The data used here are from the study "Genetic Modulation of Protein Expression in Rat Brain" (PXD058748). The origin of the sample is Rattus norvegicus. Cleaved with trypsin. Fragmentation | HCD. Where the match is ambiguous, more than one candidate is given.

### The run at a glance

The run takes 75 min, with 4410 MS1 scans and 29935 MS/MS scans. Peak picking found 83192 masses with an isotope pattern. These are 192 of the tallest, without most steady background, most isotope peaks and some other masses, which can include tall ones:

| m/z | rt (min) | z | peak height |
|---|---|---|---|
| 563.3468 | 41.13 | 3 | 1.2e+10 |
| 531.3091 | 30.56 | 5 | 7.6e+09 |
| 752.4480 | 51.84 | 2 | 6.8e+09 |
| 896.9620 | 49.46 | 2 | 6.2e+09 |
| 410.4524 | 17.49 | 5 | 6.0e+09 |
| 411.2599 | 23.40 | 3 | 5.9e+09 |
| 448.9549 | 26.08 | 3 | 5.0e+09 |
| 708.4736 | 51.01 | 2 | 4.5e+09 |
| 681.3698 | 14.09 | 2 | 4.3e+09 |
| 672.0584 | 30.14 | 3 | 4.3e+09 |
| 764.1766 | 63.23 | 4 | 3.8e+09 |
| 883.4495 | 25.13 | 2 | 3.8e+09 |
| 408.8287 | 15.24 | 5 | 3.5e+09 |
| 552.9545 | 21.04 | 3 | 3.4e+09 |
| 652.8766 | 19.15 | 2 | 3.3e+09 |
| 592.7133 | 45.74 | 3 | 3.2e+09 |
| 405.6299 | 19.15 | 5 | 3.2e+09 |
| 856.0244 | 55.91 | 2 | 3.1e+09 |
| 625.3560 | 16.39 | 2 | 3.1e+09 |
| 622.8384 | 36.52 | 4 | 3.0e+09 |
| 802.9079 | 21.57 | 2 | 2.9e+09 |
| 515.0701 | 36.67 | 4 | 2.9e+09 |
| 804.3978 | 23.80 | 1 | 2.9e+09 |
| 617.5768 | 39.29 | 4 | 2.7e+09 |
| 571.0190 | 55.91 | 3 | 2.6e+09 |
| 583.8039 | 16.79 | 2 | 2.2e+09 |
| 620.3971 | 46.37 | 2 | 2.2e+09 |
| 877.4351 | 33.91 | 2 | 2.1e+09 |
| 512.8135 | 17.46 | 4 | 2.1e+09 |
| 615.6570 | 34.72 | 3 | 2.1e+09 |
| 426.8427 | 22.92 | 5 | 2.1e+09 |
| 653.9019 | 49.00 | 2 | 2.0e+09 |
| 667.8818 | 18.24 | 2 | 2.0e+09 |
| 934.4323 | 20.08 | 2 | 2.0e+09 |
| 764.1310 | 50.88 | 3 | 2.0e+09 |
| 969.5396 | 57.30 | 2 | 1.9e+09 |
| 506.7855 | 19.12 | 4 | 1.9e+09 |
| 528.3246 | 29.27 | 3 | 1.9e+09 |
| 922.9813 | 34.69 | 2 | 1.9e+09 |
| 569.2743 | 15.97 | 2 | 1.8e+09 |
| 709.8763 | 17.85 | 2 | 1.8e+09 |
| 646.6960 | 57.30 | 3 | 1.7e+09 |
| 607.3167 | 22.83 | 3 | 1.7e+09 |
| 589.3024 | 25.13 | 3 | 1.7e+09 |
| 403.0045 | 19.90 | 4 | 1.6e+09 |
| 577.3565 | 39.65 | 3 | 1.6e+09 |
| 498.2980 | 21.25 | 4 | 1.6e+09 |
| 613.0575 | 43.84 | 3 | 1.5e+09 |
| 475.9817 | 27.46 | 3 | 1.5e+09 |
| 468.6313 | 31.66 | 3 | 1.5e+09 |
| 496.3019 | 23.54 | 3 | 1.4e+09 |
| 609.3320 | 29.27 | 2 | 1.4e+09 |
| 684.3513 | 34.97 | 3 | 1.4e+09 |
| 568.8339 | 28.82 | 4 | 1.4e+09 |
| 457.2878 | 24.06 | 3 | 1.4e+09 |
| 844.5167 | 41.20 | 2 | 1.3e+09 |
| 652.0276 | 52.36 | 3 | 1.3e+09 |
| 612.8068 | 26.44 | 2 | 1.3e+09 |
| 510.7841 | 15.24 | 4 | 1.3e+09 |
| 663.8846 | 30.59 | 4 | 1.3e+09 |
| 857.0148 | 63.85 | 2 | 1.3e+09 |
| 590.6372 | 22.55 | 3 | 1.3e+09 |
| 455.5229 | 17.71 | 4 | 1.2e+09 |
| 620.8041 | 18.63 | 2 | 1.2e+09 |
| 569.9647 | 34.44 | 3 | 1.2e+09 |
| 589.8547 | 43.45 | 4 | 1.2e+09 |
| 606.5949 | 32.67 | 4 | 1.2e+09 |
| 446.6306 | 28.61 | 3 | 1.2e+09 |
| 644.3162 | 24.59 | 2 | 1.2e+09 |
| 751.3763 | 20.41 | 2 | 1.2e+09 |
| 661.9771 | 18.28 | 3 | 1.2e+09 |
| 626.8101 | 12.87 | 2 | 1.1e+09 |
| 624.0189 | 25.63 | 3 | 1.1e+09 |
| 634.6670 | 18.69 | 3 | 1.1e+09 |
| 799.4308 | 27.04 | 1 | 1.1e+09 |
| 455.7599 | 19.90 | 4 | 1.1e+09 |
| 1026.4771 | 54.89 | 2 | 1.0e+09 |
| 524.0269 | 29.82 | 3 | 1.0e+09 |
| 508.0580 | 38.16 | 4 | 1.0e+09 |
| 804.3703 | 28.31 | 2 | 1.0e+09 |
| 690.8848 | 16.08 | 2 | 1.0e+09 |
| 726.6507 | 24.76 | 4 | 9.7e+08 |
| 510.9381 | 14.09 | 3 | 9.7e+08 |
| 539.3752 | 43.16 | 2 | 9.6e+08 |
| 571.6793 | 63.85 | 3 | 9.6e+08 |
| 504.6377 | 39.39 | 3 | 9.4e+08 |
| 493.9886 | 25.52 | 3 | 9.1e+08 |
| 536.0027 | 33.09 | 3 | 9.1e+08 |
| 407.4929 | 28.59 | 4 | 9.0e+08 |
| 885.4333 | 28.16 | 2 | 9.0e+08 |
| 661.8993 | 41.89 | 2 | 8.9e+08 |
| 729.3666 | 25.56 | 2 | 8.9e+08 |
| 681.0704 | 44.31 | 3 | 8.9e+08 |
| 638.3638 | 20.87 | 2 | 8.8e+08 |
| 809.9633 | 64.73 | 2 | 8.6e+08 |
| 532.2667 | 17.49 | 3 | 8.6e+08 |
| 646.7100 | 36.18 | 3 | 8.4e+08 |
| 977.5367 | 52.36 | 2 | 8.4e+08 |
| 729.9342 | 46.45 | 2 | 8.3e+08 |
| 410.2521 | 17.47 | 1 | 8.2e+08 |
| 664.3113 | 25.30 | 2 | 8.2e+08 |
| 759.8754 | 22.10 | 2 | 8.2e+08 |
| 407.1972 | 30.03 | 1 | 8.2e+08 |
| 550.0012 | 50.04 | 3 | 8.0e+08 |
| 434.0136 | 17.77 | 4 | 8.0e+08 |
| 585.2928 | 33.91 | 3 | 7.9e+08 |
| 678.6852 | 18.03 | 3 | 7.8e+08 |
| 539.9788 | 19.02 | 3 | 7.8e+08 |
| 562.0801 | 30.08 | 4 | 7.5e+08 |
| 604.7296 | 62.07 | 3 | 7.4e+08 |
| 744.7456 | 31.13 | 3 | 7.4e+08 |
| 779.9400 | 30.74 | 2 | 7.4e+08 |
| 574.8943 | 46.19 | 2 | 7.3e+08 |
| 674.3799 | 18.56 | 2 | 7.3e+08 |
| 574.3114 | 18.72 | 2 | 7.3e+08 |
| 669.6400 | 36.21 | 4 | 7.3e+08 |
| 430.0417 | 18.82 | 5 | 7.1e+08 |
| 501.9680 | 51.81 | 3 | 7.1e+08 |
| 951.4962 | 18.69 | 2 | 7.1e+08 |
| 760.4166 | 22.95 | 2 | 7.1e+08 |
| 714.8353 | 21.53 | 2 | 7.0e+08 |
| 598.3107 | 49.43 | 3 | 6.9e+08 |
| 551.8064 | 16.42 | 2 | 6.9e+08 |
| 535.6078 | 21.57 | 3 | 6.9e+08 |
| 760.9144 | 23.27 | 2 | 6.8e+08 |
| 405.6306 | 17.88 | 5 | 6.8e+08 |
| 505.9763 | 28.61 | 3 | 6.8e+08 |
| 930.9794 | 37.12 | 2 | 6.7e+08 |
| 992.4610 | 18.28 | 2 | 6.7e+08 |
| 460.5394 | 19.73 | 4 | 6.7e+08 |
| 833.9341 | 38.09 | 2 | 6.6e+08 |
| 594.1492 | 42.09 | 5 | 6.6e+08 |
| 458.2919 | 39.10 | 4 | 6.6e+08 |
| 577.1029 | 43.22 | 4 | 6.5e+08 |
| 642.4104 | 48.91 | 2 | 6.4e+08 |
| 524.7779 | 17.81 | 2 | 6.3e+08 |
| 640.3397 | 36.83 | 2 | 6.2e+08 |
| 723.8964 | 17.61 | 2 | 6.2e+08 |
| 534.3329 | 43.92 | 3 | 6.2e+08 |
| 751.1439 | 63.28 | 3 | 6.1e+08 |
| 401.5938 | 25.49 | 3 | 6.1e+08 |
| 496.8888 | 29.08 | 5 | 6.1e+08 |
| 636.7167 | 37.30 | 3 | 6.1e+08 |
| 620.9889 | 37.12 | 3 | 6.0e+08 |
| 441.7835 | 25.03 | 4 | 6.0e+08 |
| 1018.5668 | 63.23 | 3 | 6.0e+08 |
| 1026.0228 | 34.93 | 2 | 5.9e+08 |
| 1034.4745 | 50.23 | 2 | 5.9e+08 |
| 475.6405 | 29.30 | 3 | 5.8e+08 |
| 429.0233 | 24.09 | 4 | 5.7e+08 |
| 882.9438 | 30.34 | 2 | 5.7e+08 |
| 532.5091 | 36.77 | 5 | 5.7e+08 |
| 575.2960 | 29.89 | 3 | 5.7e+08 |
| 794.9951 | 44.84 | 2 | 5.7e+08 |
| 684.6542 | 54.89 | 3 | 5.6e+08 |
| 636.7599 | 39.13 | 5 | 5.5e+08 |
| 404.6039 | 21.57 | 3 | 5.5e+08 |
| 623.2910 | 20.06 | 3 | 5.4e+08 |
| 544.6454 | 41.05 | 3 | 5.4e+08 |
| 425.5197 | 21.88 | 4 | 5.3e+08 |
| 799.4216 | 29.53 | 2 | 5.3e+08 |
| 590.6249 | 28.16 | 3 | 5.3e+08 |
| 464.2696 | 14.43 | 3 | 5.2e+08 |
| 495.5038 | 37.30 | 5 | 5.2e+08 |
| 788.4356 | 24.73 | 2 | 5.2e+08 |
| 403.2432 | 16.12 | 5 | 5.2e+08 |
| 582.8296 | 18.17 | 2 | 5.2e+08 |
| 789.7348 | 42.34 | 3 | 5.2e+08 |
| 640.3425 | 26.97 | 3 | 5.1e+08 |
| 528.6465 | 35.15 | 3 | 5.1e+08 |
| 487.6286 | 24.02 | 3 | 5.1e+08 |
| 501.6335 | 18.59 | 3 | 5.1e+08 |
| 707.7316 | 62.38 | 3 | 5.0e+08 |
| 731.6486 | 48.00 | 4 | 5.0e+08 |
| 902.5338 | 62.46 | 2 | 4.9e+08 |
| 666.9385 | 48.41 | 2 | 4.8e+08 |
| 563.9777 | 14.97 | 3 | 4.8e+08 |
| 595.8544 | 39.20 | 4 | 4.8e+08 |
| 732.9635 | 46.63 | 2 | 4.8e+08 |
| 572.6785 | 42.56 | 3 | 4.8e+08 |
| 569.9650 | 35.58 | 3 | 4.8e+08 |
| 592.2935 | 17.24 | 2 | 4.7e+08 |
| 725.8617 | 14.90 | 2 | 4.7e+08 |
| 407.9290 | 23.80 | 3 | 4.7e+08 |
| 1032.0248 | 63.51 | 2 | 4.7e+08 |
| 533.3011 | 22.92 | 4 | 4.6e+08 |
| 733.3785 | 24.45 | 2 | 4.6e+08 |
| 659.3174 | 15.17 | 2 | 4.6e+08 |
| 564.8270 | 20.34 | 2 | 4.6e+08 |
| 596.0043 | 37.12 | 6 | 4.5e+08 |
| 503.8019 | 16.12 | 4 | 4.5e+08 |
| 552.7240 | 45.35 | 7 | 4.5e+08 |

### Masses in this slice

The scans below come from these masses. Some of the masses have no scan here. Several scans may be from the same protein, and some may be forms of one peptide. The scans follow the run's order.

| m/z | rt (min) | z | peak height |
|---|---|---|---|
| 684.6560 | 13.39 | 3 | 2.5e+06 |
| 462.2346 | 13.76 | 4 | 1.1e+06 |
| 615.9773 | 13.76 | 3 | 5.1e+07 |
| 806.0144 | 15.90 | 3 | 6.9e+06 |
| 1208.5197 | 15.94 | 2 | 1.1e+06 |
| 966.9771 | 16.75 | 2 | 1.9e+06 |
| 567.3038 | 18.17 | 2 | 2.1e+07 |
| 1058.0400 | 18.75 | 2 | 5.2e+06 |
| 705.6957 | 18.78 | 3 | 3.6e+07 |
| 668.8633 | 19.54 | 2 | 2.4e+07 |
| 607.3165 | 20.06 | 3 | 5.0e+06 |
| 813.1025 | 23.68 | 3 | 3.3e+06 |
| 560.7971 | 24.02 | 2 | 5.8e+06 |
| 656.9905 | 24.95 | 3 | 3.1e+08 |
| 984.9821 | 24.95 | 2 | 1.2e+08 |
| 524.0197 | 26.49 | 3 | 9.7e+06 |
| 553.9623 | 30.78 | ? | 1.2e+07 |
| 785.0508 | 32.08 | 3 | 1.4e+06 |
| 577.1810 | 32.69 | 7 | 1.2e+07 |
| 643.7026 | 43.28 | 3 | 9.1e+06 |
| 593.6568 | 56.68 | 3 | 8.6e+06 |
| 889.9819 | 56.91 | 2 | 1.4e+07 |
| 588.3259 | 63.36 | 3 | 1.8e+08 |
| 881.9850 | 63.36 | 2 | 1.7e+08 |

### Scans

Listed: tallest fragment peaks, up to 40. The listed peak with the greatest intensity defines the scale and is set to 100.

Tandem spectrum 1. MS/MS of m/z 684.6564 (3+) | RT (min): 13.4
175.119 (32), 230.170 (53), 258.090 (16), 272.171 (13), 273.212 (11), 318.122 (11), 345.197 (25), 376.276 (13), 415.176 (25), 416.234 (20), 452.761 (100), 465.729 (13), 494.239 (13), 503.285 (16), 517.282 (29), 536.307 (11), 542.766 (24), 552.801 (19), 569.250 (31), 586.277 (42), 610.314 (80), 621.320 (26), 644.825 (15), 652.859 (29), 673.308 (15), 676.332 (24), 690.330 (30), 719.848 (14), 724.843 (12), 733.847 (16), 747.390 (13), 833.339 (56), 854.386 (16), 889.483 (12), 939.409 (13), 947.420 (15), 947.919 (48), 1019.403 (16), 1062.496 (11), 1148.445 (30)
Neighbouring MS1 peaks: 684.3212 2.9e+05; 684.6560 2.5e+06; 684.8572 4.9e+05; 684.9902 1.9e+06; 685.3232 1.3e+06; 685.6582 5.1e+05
Assigned peaks:
ion	m/z
y1+	175.119
y5+	586.277
y6+	673.308
y7+	833.339
y9+	1019.403
y10+	1148.445
y13++	854.386
b1+	345.197
b4++	452.761
b5++	517.282
b6++	552.801
b7++	610.314
b8++	690.330
b9++	733.847
y2-NH3+	318.122
y3-NH3+	415.176
y5-NH3+	569.250
b9-H2O++	724.843
int PC[Carbamidomethyl]	258.090
intact tag	230.170
Best hit: [TMT6plex]-DK[TMT6plex]SDEADC[Carbamidomethyl]SPGPC[Carbamidomethyl]R
Estimated probability: 99%
Other possibilities: none
Protein: Low-density lipoprotein receptor-related protein 8 (Lrp8, A6JYS8)

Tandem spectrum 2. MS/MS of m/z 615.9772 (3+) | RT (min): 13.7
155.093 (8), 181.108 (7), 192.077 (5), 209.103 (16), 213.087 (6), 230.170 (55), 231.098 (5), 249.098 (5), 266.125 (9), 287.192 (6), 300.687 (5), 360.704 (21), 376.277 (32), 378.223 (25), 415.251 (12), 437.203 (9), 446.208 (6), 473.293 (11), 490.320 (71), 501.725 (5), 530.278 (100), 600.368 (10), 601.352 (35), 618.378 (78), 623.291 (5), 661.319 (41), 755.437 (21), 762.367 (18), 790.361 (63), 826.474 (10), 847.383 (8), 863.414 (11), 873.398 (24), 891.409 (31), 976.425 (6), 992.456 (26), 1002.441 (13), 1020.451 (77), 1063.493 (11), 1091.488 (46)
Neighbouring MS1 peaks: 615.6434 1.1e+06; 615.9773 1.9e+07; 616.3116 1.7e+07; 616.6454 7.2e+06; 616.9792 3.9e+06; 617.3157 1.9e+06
Assigned peaks:
ion	m/z
y1+	376.277
y2+	490.320
y3+	618.378
y4+	755.437
y4++	378.223
y5+	826.474
b1+	287.192
b2+	415.251
b3+	530.278
b4+	661.319
b5+	790.361
b6+	891.409
b7+	1020.451
b8+	1091.488
y2-NH3+	473.293
y3-H2O+	600.368
y3-NH3+	601.352
b6-H2O+	873.398
b7-H2O+	1002.441
a5+	762.367
a6+	863.414
a7+	992.456
a8+	1063.493
int AH-CO	181.108
int AH	209.103
int ET-H2O	213.087
int ET	231.098
int HQ	266.125
intact tag	230.170
Best hit: [TMT6plex]-GQDMETEAHQNK[TMT6plex]
Estimated probability: 99%
Other possibilities: none
Protein: Transmembrane emp24 domain-containing protein 2 (Tmed2, Q63524)

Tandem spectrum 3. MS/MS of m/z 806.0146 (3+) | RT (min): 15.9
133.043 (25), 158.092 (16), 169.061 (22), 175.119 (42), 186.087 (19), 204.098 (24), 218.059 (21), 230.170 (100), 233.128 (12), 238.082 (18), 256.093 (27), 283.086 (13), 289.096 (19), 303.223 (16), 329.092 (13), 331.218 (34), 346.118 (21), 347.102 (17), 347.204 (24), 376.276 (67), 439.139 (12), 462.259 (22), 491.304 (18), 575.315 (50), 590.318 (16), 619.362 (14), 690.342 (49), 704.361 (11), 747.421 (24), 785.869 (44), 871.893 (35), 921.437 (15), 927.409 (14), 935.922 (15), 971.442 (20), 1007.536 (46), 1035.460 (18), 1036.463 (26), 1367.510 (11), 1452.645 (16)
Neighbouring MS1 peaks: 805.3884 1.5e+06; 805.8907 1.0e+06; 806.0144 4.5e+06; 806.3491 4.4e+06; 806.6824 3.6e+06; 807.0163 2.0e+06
Assigned peaks:
ion	m/z
y1+	376.276
y2+	491.304
y3+	619.362
y5+	747.421
y7+	1007.536
y11++	785.869
y13++	871.893
y14++	935.922
y15++	971.442
b3+	347.102
y14-NH3++	927.409
b2-H2O+	169.061
b3-H2O+	329.092
int GC[Carbamidomethyl]Q	346.118
imm C(cam)	133.043
intact tag	230.170
Best hit: [Acetyl]-SGC[Carbamidomethyl]QAQGDC[Carbamidomethyl]C[Carbamidomethyl]SRPYGAQDK[TMT6plex]
Estimated probability: 99%
Other possibilities: none
Protein: Methylthioribulose-1-phosphate dehydratase (Apip, D3ZUI1)

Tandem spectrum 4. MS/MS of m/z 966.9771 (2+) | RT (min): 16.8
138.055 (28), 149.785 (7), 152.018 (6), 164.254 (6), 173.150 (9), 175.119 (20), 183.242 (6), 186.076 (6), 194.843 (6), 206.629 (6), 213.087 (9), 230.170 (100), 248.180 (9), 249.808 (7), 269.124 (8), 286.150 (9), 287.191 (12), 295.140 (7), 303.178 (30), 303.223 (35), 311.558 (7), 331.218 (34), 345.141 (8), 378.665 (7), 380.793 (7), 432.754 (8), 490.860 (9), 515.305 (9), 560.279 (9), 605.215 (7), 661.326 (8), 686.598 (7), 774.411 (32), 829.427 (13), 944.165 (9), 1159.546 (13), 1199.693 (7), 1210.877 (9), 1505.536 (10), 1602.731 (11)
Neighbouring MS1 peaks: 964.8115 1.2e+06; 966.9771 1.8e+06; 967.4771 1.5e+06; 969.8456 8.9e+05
Assigned peaks:
ion	m/z
y1+	175.119
y2+	303.178
y4+	560.279
y5+	661.326
y6+	774.411
y14+	1602.731
b1+	331.218
b3+	515.305
b6+	829.427
b9+	1159.546
y2-NH3+	286.150
a1+	303.223
int SQE	345.141
intact tag	230.170
Best hit: [TMT6plex]-TPSQEGSQDLTQEQR
Estimated probability: 99%
Other possibilities: none
Protein: Peroxisomal ATPase PEX1 (Pex1, D3ZZB2)

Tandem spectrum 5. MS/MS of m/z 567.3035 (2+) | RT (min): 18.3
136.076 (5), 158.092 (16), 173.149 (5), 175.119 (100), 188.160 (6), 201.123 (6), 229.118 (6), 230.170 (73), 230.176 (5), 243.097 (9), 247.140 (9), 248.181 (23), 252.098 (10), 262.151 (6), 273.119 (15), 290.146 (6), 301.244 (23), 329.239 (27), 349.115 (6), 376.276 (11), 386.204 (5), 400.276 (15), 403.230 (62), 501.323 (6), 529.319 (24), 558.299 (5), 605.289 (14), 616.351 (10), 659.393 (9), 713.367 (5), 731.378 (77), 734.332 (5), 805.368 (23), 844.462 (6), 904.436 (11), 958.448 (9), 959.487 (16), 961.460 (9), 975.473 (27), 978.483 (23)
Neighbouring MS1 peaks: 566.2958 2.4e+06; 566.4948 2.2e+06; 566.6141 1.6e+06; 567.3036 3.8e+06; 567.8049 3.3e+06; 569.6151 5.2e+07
Assigned peaks:
ion	m/z
y1+	175.119
y2+	290.146
y3+	403.230
y5+	605.289
y6+	734.332
y7+	805.368
b1+	329.239
b2+	400.276
b3+	529.319
b4+	616.351
b5+	731.378
b6+	844.462
b7+	959.487
y1-NH3+	158.092
y2-NH3+	273.119
y3-NH3+	386.204
b5-H2O+	713.367
a1+	301.244
a3+	501.323
precursor-H2O++	558.299
int DL-CO	201.123
int DL	229.118
intact tag	230.170
Best hit: [TMT6plex]-VAESDLDR
Estimated probability: 99%
Other possibilities: none
Protein: RCG51066 (Elmod2, A6IYF4)

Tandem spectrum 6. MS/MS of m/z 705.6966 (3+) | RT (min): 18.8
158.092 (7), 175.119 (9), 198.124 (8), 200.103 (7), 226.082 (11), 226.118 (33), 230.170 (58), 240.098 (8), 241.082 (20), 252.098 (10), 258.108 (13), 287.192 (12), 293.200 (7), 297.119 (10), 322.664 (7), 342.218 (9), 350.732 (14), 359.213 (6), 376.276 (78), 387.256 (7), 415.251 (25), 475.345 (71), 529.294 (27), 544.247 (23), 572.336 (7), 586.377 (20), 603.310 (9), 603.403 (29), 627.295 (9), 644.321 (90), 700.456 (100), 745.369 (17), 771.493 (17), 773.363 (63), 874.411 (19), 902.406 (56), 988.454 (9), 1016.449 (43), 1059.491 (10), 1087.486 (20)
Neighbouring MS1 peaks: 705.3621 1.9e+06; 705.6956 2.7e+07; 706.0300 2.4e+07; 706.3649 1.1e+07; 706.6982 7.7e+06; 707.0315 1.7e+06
Assigned peaks:
ion	m/z
y1+	376.276
y2+	475.345
y3+	603.403
y4+	700.456
y4++	350.732
y5+	771.493
b1+	287.192
b2+	415.251
b3+	529.294
b4+	644.321
b5+	773.363
b6+	902.406
b7+	1016.449
b8+	1087.486
y3-NH3+	586.377
y4-NH3++	342.218
b4-NH3+	627.295
a2+	387.256
a5+	745.369
a6+	874.411
a7+	988.454
a8+	1059.491
int PQ-CO	198.124
int AQ	200.103
int PQ	226.118
int QE-H2O	240.098
int QE	258.108
intact tag	230.170
Best hit: [TMT6plex]-GQNDEENAQEAPQVK[TMT6plex]
Estimated probability: 99%
Other possibilities: none
Protein: Mono-ADP ribosylhydrolase 2 (Macrod2, A0A8I5ZYG2)

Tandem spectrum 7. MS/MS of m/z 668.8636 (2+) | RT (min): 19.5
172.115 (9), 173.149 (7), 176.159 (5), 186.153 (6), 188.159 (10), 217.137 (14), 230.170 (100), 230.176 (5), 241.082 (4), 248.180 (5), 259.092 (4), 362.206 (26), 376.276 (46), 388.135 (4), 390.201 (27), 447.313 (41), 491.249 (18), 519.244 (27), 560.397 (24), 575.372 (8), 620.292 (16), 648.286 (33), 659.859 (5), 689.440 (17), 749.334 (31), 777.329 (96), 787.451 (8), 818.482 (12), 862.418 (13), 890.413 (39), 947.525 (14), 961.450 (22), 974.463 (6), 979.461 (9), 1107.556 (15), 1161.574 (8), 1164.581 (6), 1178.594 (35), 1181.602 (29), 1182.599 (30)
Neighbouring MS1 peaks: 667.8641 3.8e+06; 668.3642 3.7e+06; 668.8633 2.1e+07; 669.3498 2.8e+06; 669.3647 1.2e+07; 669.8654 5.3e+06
Assigned peaks:
ion	m/z
y1+	376.276
y2+	447.313
y3+	560.397
y4+	689.440
y5+	818.482
y6+	947.525
b1+	390.201
b2+	519.244
b3+	648.286
b4+	777.329
b5+	890.413
b6+	961.450
a1+	362.206
a2+	491.249
a3+	620.292
a4+	749.334
a5+	862.418
precursor-H2O++	659.859
int EE-H2O	241.082
int EE	259.092
int EEE	388.135
intact tag	230.170
Best hit: [TMT6plex]-C[Carbamidomethyl]EEEIAK[TMT6plex]
Estimated probability: 99%
Other possibilities: none
Protein: Kinesin-1 heavy chain (Kif5b, Q2PQA9)

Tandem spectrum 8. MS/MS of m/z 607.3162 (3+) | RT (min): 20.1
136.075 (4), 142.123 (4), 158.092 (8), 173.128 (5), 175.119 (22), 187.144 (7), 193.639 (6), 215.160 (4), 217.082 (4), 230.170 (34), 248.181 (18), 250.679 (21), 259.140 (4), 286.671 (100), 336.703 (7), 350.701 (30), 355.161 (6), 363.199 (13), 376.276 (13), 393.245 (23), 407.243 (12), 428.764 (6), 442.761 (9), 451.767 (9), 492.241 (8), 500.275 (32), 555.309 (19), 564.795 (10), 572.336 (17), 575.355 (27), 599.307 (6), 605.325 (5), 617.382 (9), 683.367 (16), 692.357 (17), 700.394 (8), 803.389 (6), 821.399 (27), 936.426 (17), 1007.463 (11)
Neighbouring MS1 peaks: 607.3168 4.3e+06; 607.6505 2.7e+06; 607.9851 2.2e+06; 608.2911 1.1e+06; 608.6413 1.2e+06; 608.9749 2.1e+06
Assigned peaks:
ion	m/z
y1+	175.119
y3+	363.199
y4+	492.241
y5+	605.325
y6+	692.357
y7+	821.399
y8+	936.426
y9+	1007.463
b1++	193.639
b3+	572.336
b3++	286.671
b4+	700.394
b4++	350.701
b5++	407.243
b6++	442.761
b7++	500.275
b8++	564.795
y1-NH3+	158.092
y2-NH3+	259.140
y7-H2O+	803.389
b3-NH3+	555.309
b4-NH3+	683.367
b9-H2O++	599.307
int ES	217.082
intact tag	230.170
Best hit: [TMT6plex]-RADQLADESLESTR
Estimated probability: 99%
Other possibilities: none
Protein: Synaptosomal-associated protein 25 (Snap25, P60881)

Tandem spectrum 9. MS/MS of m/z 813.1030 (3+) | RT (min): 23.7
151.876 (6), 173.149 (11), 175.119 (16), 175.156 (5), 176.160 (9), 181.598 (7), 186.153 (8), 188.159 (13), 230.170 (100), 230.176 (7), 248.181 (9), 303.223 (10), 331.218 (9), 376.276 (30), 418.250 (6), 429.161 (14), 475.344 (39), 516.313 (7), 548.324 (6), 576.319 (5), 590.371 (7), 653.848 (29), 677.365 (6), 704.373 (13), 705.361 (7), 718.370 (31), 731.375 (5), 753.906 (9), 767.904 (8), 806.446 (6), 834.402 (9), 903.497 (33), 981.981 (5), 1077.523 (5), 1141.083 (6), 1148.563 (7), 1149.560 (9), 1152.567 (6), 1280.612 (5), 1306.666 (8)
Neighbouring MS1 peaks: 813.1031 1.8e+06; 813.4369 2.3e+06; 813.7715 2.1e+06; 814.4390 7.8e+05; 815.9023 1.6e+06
Assigned peaks:
ion	m/z
y1+	376.276
y2+	475.344
y3+	590.371
y5+	806.446
y6+	903.497
b1+	331.218
b2+	418.250
b4+	576.319
b5+	705.361
b6+	834.402
b8++	653.848
b9++	718.370
b10++	767.904
b14++	981.981
a1+	303.223
a4+	548.324
a5+	677.365
int PSED	429.161
int EEK[TMT6plex]D	731.375
intact tag	230.170
Best hit: [TMT6plex]-TSGTEEK[TMT6plex]DEVPSEDVK[TMT6plex]
Estimated probability: 99%
Other possibilities: none
Protein: Protein O-mannosyl-transferase TMTC3 (Tmtc3, A6IG92)

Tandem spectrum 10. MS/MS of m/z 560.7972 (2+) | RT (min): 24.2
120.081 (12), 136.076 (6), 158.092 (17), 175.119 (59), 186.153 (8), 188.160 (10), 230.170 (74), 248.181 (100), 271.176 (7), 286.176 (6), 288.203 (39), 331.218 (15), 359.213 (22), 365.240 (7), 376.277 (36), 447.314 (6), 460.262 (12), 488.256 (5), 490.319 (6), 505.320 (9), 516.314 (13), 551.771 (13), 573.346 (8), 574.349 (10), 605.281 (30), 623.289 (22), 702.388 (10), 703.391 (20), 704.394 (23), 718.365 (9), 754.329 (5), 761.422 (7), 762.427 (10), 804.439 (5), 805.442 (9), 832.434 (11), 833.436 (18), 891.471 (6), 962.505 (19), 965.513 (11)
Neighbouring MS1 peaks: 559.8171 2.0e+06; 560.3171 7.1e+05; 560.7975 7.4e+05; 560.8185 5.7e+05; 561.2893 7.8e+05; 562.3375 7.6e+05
Assigned peaks:
ion	m/z
y1+	175.119
y4+	516.314
b1+	359.213
b3+	605.281
b4+	718.365
y1-NH3+	158.092
a1+	331.218
intact tag	230.170
Best hit: [TMT6plex]-EDMIIDR
Estimated probability: 40%
Other possibilities: [TMT6plex]-EMDIVER, 20%
Protein: Sodium channel protein type 1 subunit alpha (Scn1a, P04774), if the peptide is right

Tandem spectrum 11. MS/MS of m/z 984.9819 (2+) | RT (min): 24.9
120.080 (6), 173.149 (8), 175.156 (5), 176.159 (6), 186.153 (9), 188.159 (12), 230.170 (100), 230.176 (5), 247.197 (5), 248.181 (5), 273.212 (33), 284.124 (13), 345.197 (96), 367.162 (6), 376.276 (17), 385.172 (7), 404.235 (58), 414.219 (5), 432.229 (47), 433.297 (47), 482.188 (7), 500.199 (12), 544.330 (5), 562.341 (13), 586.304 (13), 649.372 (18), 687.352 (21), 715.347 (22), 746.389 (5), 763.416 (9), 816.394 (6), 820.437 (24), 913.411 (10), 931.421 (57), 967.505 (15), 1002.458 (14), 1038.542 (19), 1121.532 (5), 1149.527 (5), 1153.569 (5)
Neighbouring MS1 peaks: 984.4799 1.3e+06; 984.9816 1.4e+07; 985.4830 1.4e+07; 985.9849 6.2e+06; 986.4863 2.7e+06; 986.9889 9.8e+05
Assigned peaks:
ion	m/z
y1+	376.276
y2+	433.297
y3+	562.341
y4+	649.372
y5+	763.416
y6+	820.437
y7+	967.505
y8+	1038.542
y9+	1153.569
b1+	345.197
b2+	432.229
b4+	586.304
b5+	715.347
b6+	816.394
b7+	931.421
b8+	1002.458
b9+	1149.527
y3-H2O+	544.330
y5-NH3+	746.389
b2-H2O+	414.219
b7-H2O+	913.411
a2+	404.235
a5+	687.352
a9+	1121.532
int PGE	284.124
int PGET	385.172
int PGETD	500.199
imm F	120.080
intact tag	230.170
Best hit: [TMT6plex]-DSPGETDAFGNSEGK[TMT6plex]
Estimated probability: 99%
Other possibilities: none
Protein: Glutaminase kidney isoform, mitochondrial (Gls, P13264)

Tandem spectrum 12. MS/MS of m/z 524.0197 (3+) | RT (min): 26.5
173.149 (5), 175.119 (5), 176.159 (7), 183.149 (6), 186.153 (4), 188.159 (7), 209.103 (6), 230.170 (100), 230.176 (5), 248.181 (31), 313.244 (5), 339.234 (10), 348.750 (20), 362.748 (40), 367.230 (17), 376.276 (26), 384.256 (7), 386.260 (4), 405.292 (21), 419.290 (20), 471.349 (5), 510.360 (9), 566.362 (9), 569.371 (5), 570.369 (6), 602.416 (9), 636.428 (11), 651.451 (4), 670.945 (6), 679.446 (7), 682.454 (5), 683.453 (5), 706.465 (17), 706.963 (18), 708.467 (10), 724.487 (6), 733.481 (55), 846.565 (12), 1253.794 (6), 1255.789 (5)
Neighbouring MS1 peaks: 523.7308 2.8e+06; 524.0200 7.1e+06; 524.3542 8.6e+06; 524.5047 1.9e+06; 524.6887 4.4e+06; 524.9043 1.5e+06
Assigned peaks:
ion	m/z
y1+	376.276
y3+	636.428
y4+	733.481
y5+	846.565
y6++	602.416
b1+	367.230
b2+	724.487
b2++	362.748
b3++	419.290
a1+	339.234
int K[TMT6plex]L	471.349
intact tag	230.170
Best hit: [TMT6plex]-HK[TMT6plex]LPLFK[TMT6plex]
Estimated probability: 99%
Other possibilities: none
Protein: Gap junction protein (Gjc3, F1LPT0)

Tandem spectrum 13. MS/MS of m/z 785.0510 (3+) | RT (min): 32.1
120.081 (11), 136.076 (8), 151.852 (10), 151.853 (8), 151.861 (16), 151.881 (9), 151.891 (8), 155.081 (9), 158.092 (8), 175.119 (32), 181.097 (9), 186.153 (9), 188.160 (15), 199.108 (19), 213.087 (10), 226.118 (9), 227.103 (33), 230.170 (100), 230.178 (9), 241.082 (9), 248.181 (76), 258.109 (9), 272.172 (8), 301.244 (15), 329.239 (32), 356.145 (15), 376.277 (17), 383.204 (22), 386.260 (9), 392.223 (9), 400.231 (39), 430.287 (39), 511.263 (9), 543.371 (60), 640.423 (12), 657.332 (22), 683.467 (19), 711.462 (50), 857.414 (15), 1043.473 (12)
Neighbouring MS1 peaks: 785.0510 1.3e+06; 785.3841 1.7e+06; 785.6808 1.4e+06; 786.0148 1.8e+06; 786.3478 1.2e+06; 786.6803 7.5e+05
Assigned peaks:
ion	m/z
y1+	175.119
y3+	400.231
y6+	657.332
y8+	857.414
y10+	1043.473
b1+	329.239
b2+	430.287
b3+	543.371
b4+	640.423
b5+	711.462
y1-NH3+	158.092
y3-NH3+	383.204
y4-H2O+	511.263
a1+	301.244
a5+	683.467
int PE-CO	199.108
int PQ	226.118
int PE	227.103
int GEA	258.109
int PEE	356.145
intact tag	230.170
Best hit: [TMT6plex]-VTLPAPEEEDGEAEGAEPQR
Estimated probability: 99%
Other possibilities: none
Protein: Short transient receptor potential channel 3 (Trpc3, Q9JMI9)

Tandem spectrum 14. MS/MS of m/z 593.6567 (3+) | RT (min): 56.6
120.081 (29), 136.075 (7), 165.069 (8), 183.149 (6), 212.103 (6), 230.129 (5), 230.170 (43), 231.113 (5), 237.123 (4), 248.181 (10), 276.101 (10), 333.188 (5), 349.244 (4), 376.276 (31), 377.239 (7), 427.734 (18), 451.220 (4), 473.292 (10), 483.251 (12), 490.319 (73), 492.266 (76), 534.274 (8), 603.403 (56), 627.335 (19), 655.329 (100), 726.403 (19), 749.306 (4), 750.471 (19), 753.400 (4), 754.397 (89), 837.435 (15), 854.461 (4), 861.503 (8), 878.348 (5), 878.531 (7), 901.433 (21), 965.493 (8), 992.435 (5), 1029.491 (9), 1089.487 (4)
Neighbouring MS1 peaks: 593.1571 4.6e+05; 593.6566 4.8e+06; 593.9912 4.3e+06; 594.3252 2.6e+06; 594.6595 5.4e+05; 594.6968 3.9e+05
Assigned peaks:
ion	m/z
y1+	376.276
y2+	490.319
y3+	603.403
y4+	750.471
y5+	878.531
b1+	377.239
b2+	492.266
b3+	655.329
b4+	754.397
b5+	901.433
b6+	1029.491
y2-NH3+	473.292
y5-NH3+	861.503
b5-CH4SO+	837.435
b6-CH4SO+	965.493
a1+	349.244
a3+	627.335
a4+	726.403
int M[Oxidation]Q	276.101
imm F	120.081
imm Y	136.075
intact tag	230.170
Best hit: [TMT6plex]-FDYVM[Oxidation]QFLNK[TMT6plex]
Estimated probability: 99%
Other possibilities: none
Protein: Glutaminase kidney isoform, mitochondrial (Gls, P13264)

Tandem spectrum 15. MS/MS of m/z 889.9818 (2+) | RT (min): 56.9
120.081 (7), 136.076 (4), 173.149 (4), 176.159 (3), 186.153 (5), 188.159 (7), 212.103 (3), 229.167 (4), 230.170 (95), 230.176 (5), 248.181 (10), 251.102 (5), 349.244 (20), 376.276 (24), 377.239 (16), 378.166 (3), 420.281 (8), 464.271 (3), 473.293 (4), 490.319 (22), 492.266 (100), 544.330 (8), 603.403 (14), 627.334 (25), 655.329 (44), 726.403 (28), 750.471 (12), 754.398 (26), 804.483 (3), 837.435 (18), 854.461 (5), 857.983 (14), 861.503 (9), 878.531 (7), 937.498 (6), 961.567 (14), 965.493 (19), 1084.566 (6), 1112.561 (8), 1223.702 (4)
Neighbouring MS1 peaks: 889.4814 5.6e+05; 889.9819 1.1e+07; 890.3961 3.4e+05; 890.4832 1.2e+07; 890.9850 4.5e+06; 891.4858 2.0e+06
Same neutral mass as scan 14, at another charge and at about the same time. Recurring here: that scan's b2+, b3+, b4+, y1+, y2+, y3+, y4+ and y5+.
Assigned peaks:
ion	m/z
y1+	376.276
y2+	490.319
y3+	603.403
y4+	750.471
y5+	878.531
b1+	377.239
b2+	492.266
b3+	655.329
b4+	754.398
y2-NH3+	473.293
y5-NH3+	861.503
y6-CH4SO+	961.567
y8-CH4SO+	1223.702
b5-CH4SO+	837.435
b6-CH4SO+	965.493
b7-CH4SO+	1112.561
a1+	349.244
a2+	464.271
a3+	627.334
a4+	726.403
precursor-CH4SO++	857.983
int DYV	378.166
imm F	120.081
imm Y	136.076
intact tag	230.170
Best hit: [TMT6plex]-FDYVM[Oxidation]QFLNK[TMT6plex]
Estimated probability: 99%
Other possibilities: none
Protein: Glutaminase kidney isoform, mitochondrial (Gls, P13264)

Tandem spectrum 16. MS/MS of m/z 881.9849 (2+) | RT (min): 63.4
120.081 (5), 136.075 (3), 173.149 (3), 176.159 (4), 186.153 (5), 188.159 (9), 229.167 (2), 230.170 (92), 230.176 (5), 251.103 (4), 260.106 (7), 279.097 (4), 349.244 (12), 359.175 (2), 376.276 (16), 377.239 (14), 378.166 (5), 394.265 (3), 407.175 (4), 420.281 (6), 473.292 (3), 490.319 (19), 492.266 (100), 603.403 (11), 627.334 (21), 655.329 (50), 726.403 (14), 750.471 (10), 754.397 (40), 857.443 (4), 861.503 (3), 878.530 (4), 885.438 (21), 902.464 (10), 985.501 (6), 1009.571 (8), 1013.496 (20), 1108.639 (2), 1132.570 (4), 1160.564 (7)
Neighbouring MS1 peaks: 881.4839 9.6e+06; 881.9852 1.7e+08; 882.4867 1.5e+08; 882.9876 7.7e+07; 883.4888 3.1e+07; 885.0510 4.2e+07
Compared with scan 14, this peptide measures about 15.99 Da lighter. Recurring here: that scan's b2+, b3+, b4+, y1+, y2+, y3+, y4+ and y5+. Shifted by that mass: that scan's b5+ to 885.438, b6+ to 1013.496.
Assigned peaks:
ion	m/z
y1+	376.276
y2+	490.319
y3+	603.403
y4+	750.471
y5+	878.530
y6+	1009.571
y7+	1108.639
b1+	377.239
b2+	492.266
b3+	655.329
b4+	754.397
b5+	885.438
b6+	1013.496
b7+	1160.564
y2-NH3+	473.292
y5-NH3+	861.503
a1+	349.244
a3+	627.334
a4+	726.403
a5+	857.443
a6+	985.501
a7+	1132.570
int DY-CO	251.103
int MQ	260.106
int DY	279.097
int VMQ	359.175
int DYV	378.166
int MQF	407.175
imm F	120.081
imm Y	136.075
intact tag	230.170
Best hit: [TMT6plex]-FDYVMQFLNK[TMT6plex]
Estimated probability: 99%
Other possibilities: none
Protein: Glutaminase kidney isoform, mitochondrial (Gls, P13264)

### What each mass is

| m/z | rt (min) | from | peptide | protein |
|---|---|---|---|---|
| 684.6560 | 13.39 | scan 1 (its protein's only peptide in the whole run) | [TMT6plex]-DK[TMT6plex]SDEADC[Carbamidomethyl]SPGPC[Carbamidomethyl]R | Lrp8 (rests on one peptide) |
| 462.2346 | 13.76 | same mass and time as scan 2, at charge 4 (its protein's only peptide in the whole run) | [TMT6plex]-GQDMETEAHQNK[TMT6plex] | Tmed2 (rests on one peptide) |
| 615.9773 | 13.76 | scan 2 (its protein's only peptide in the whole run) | [TMT6plex]-GQDMETEAHQNK[TMT6plex] | Tmed2 (rests on one peptide) |
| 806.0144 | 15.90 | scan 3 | [Acetyl]-SGC[Carbamidomethyl]QAQGDC[Carbamidomethyl]C[Carbamidomethyl]SRPYGAQDK[TMT6plex] | Apip |
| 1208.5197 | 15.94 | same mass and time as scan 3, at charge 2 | [Acetyl]-SGC[Carbamidomethyl]QAQGDC[Carbamidomethyl]C[Carbamidomethyl]SRPYGAQDK[TMT6plex] | Apip |
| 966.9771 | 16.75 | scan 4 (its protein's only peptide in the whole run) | [TMT6plex]-TPSQEGSQDLTQEQR | Pex1 (rests on one peptide) |
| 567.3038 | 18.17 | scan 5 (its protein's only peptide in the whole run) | [TMT6plex]-VAESDLDR | Elmod2 (rests on one peptide) |
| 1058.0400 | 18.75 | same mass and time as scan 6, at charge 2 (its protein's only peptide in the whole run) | [TMT6plex]-GQNDEENAQEAPQVK[TMT6plex] | Macrod2 (rests on one peptide) |
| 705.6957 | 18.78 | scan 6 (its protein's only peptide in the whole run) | [TMT6plex]-GQNDEENAQEAPQVK[TMT6plex] | Macrod2 (rests on one peptide) |
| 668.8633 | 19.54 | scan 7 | [TMT6plex]-C[Carbamidomethyl]EEEIAK[TMT6plex] | Kif5b |
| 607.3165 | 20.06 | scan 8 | [TMT6plex]-RADQLADESLESTR | Snap25 |
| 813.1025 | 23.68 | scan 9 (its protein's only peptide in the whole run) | [TMT6plex]-TSGTEEK[TMT6plex]DEVPSEDVK[TMT6plex] | Tmtc3 (rests on one peptide) |
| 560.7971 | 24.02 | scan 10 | [TMT6plex]-EDMIIDR (only a guess) | Scn1a, if the peptide is right |
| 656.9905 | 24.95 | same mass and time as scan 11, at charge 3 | [TMT6plex]-DSPGETDAFGNSEGK[TMT6plex] | Gls |
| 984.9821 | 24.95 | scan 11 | [TMT6plex]-DSPGETDAFGNSEGK[TMT6plex] | Gls |
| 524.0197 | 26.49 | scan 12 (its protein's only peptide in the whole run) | [TMT6plex]-HK[TMT6plex]LPLFK[TMT6plex] | Gjc3 (rests on one peptide) |
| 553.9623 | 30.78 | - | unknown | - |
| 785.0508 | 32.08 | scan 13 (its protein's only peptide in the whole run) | [TMT6plex]-VTLPAPEEEDGEAEGAEPQR | Trpc3 (rests on one peptide) |
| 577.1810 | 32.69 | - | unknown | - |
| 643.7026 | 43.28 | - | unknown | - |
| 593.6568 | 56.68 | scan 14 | [TMT6plex]-FDYVM[Oxidation]QFLNK[TMT6plex] | Gls |
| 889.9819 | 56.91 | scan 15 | [TMT6plex]-FDYVM[Oxidation]QFLNK[TMT6plex] | Gls |
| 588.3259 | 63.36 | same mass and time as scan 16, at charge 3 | [TMT6plex]-FDYVMQFLNK[TMT6plex] | Gls |
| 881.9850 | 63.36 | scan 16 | [TMT6plex]-FDYVMQFLNK[TMT6plex] | Gls |

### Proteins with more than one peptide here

- Scans 11, 14, 15 and 16: 2 peptides of Glutaminase kidney isoform, mitochondrial (Gls, P13264). These scans cover residues 112-126 and 360-369 of its 674 residues.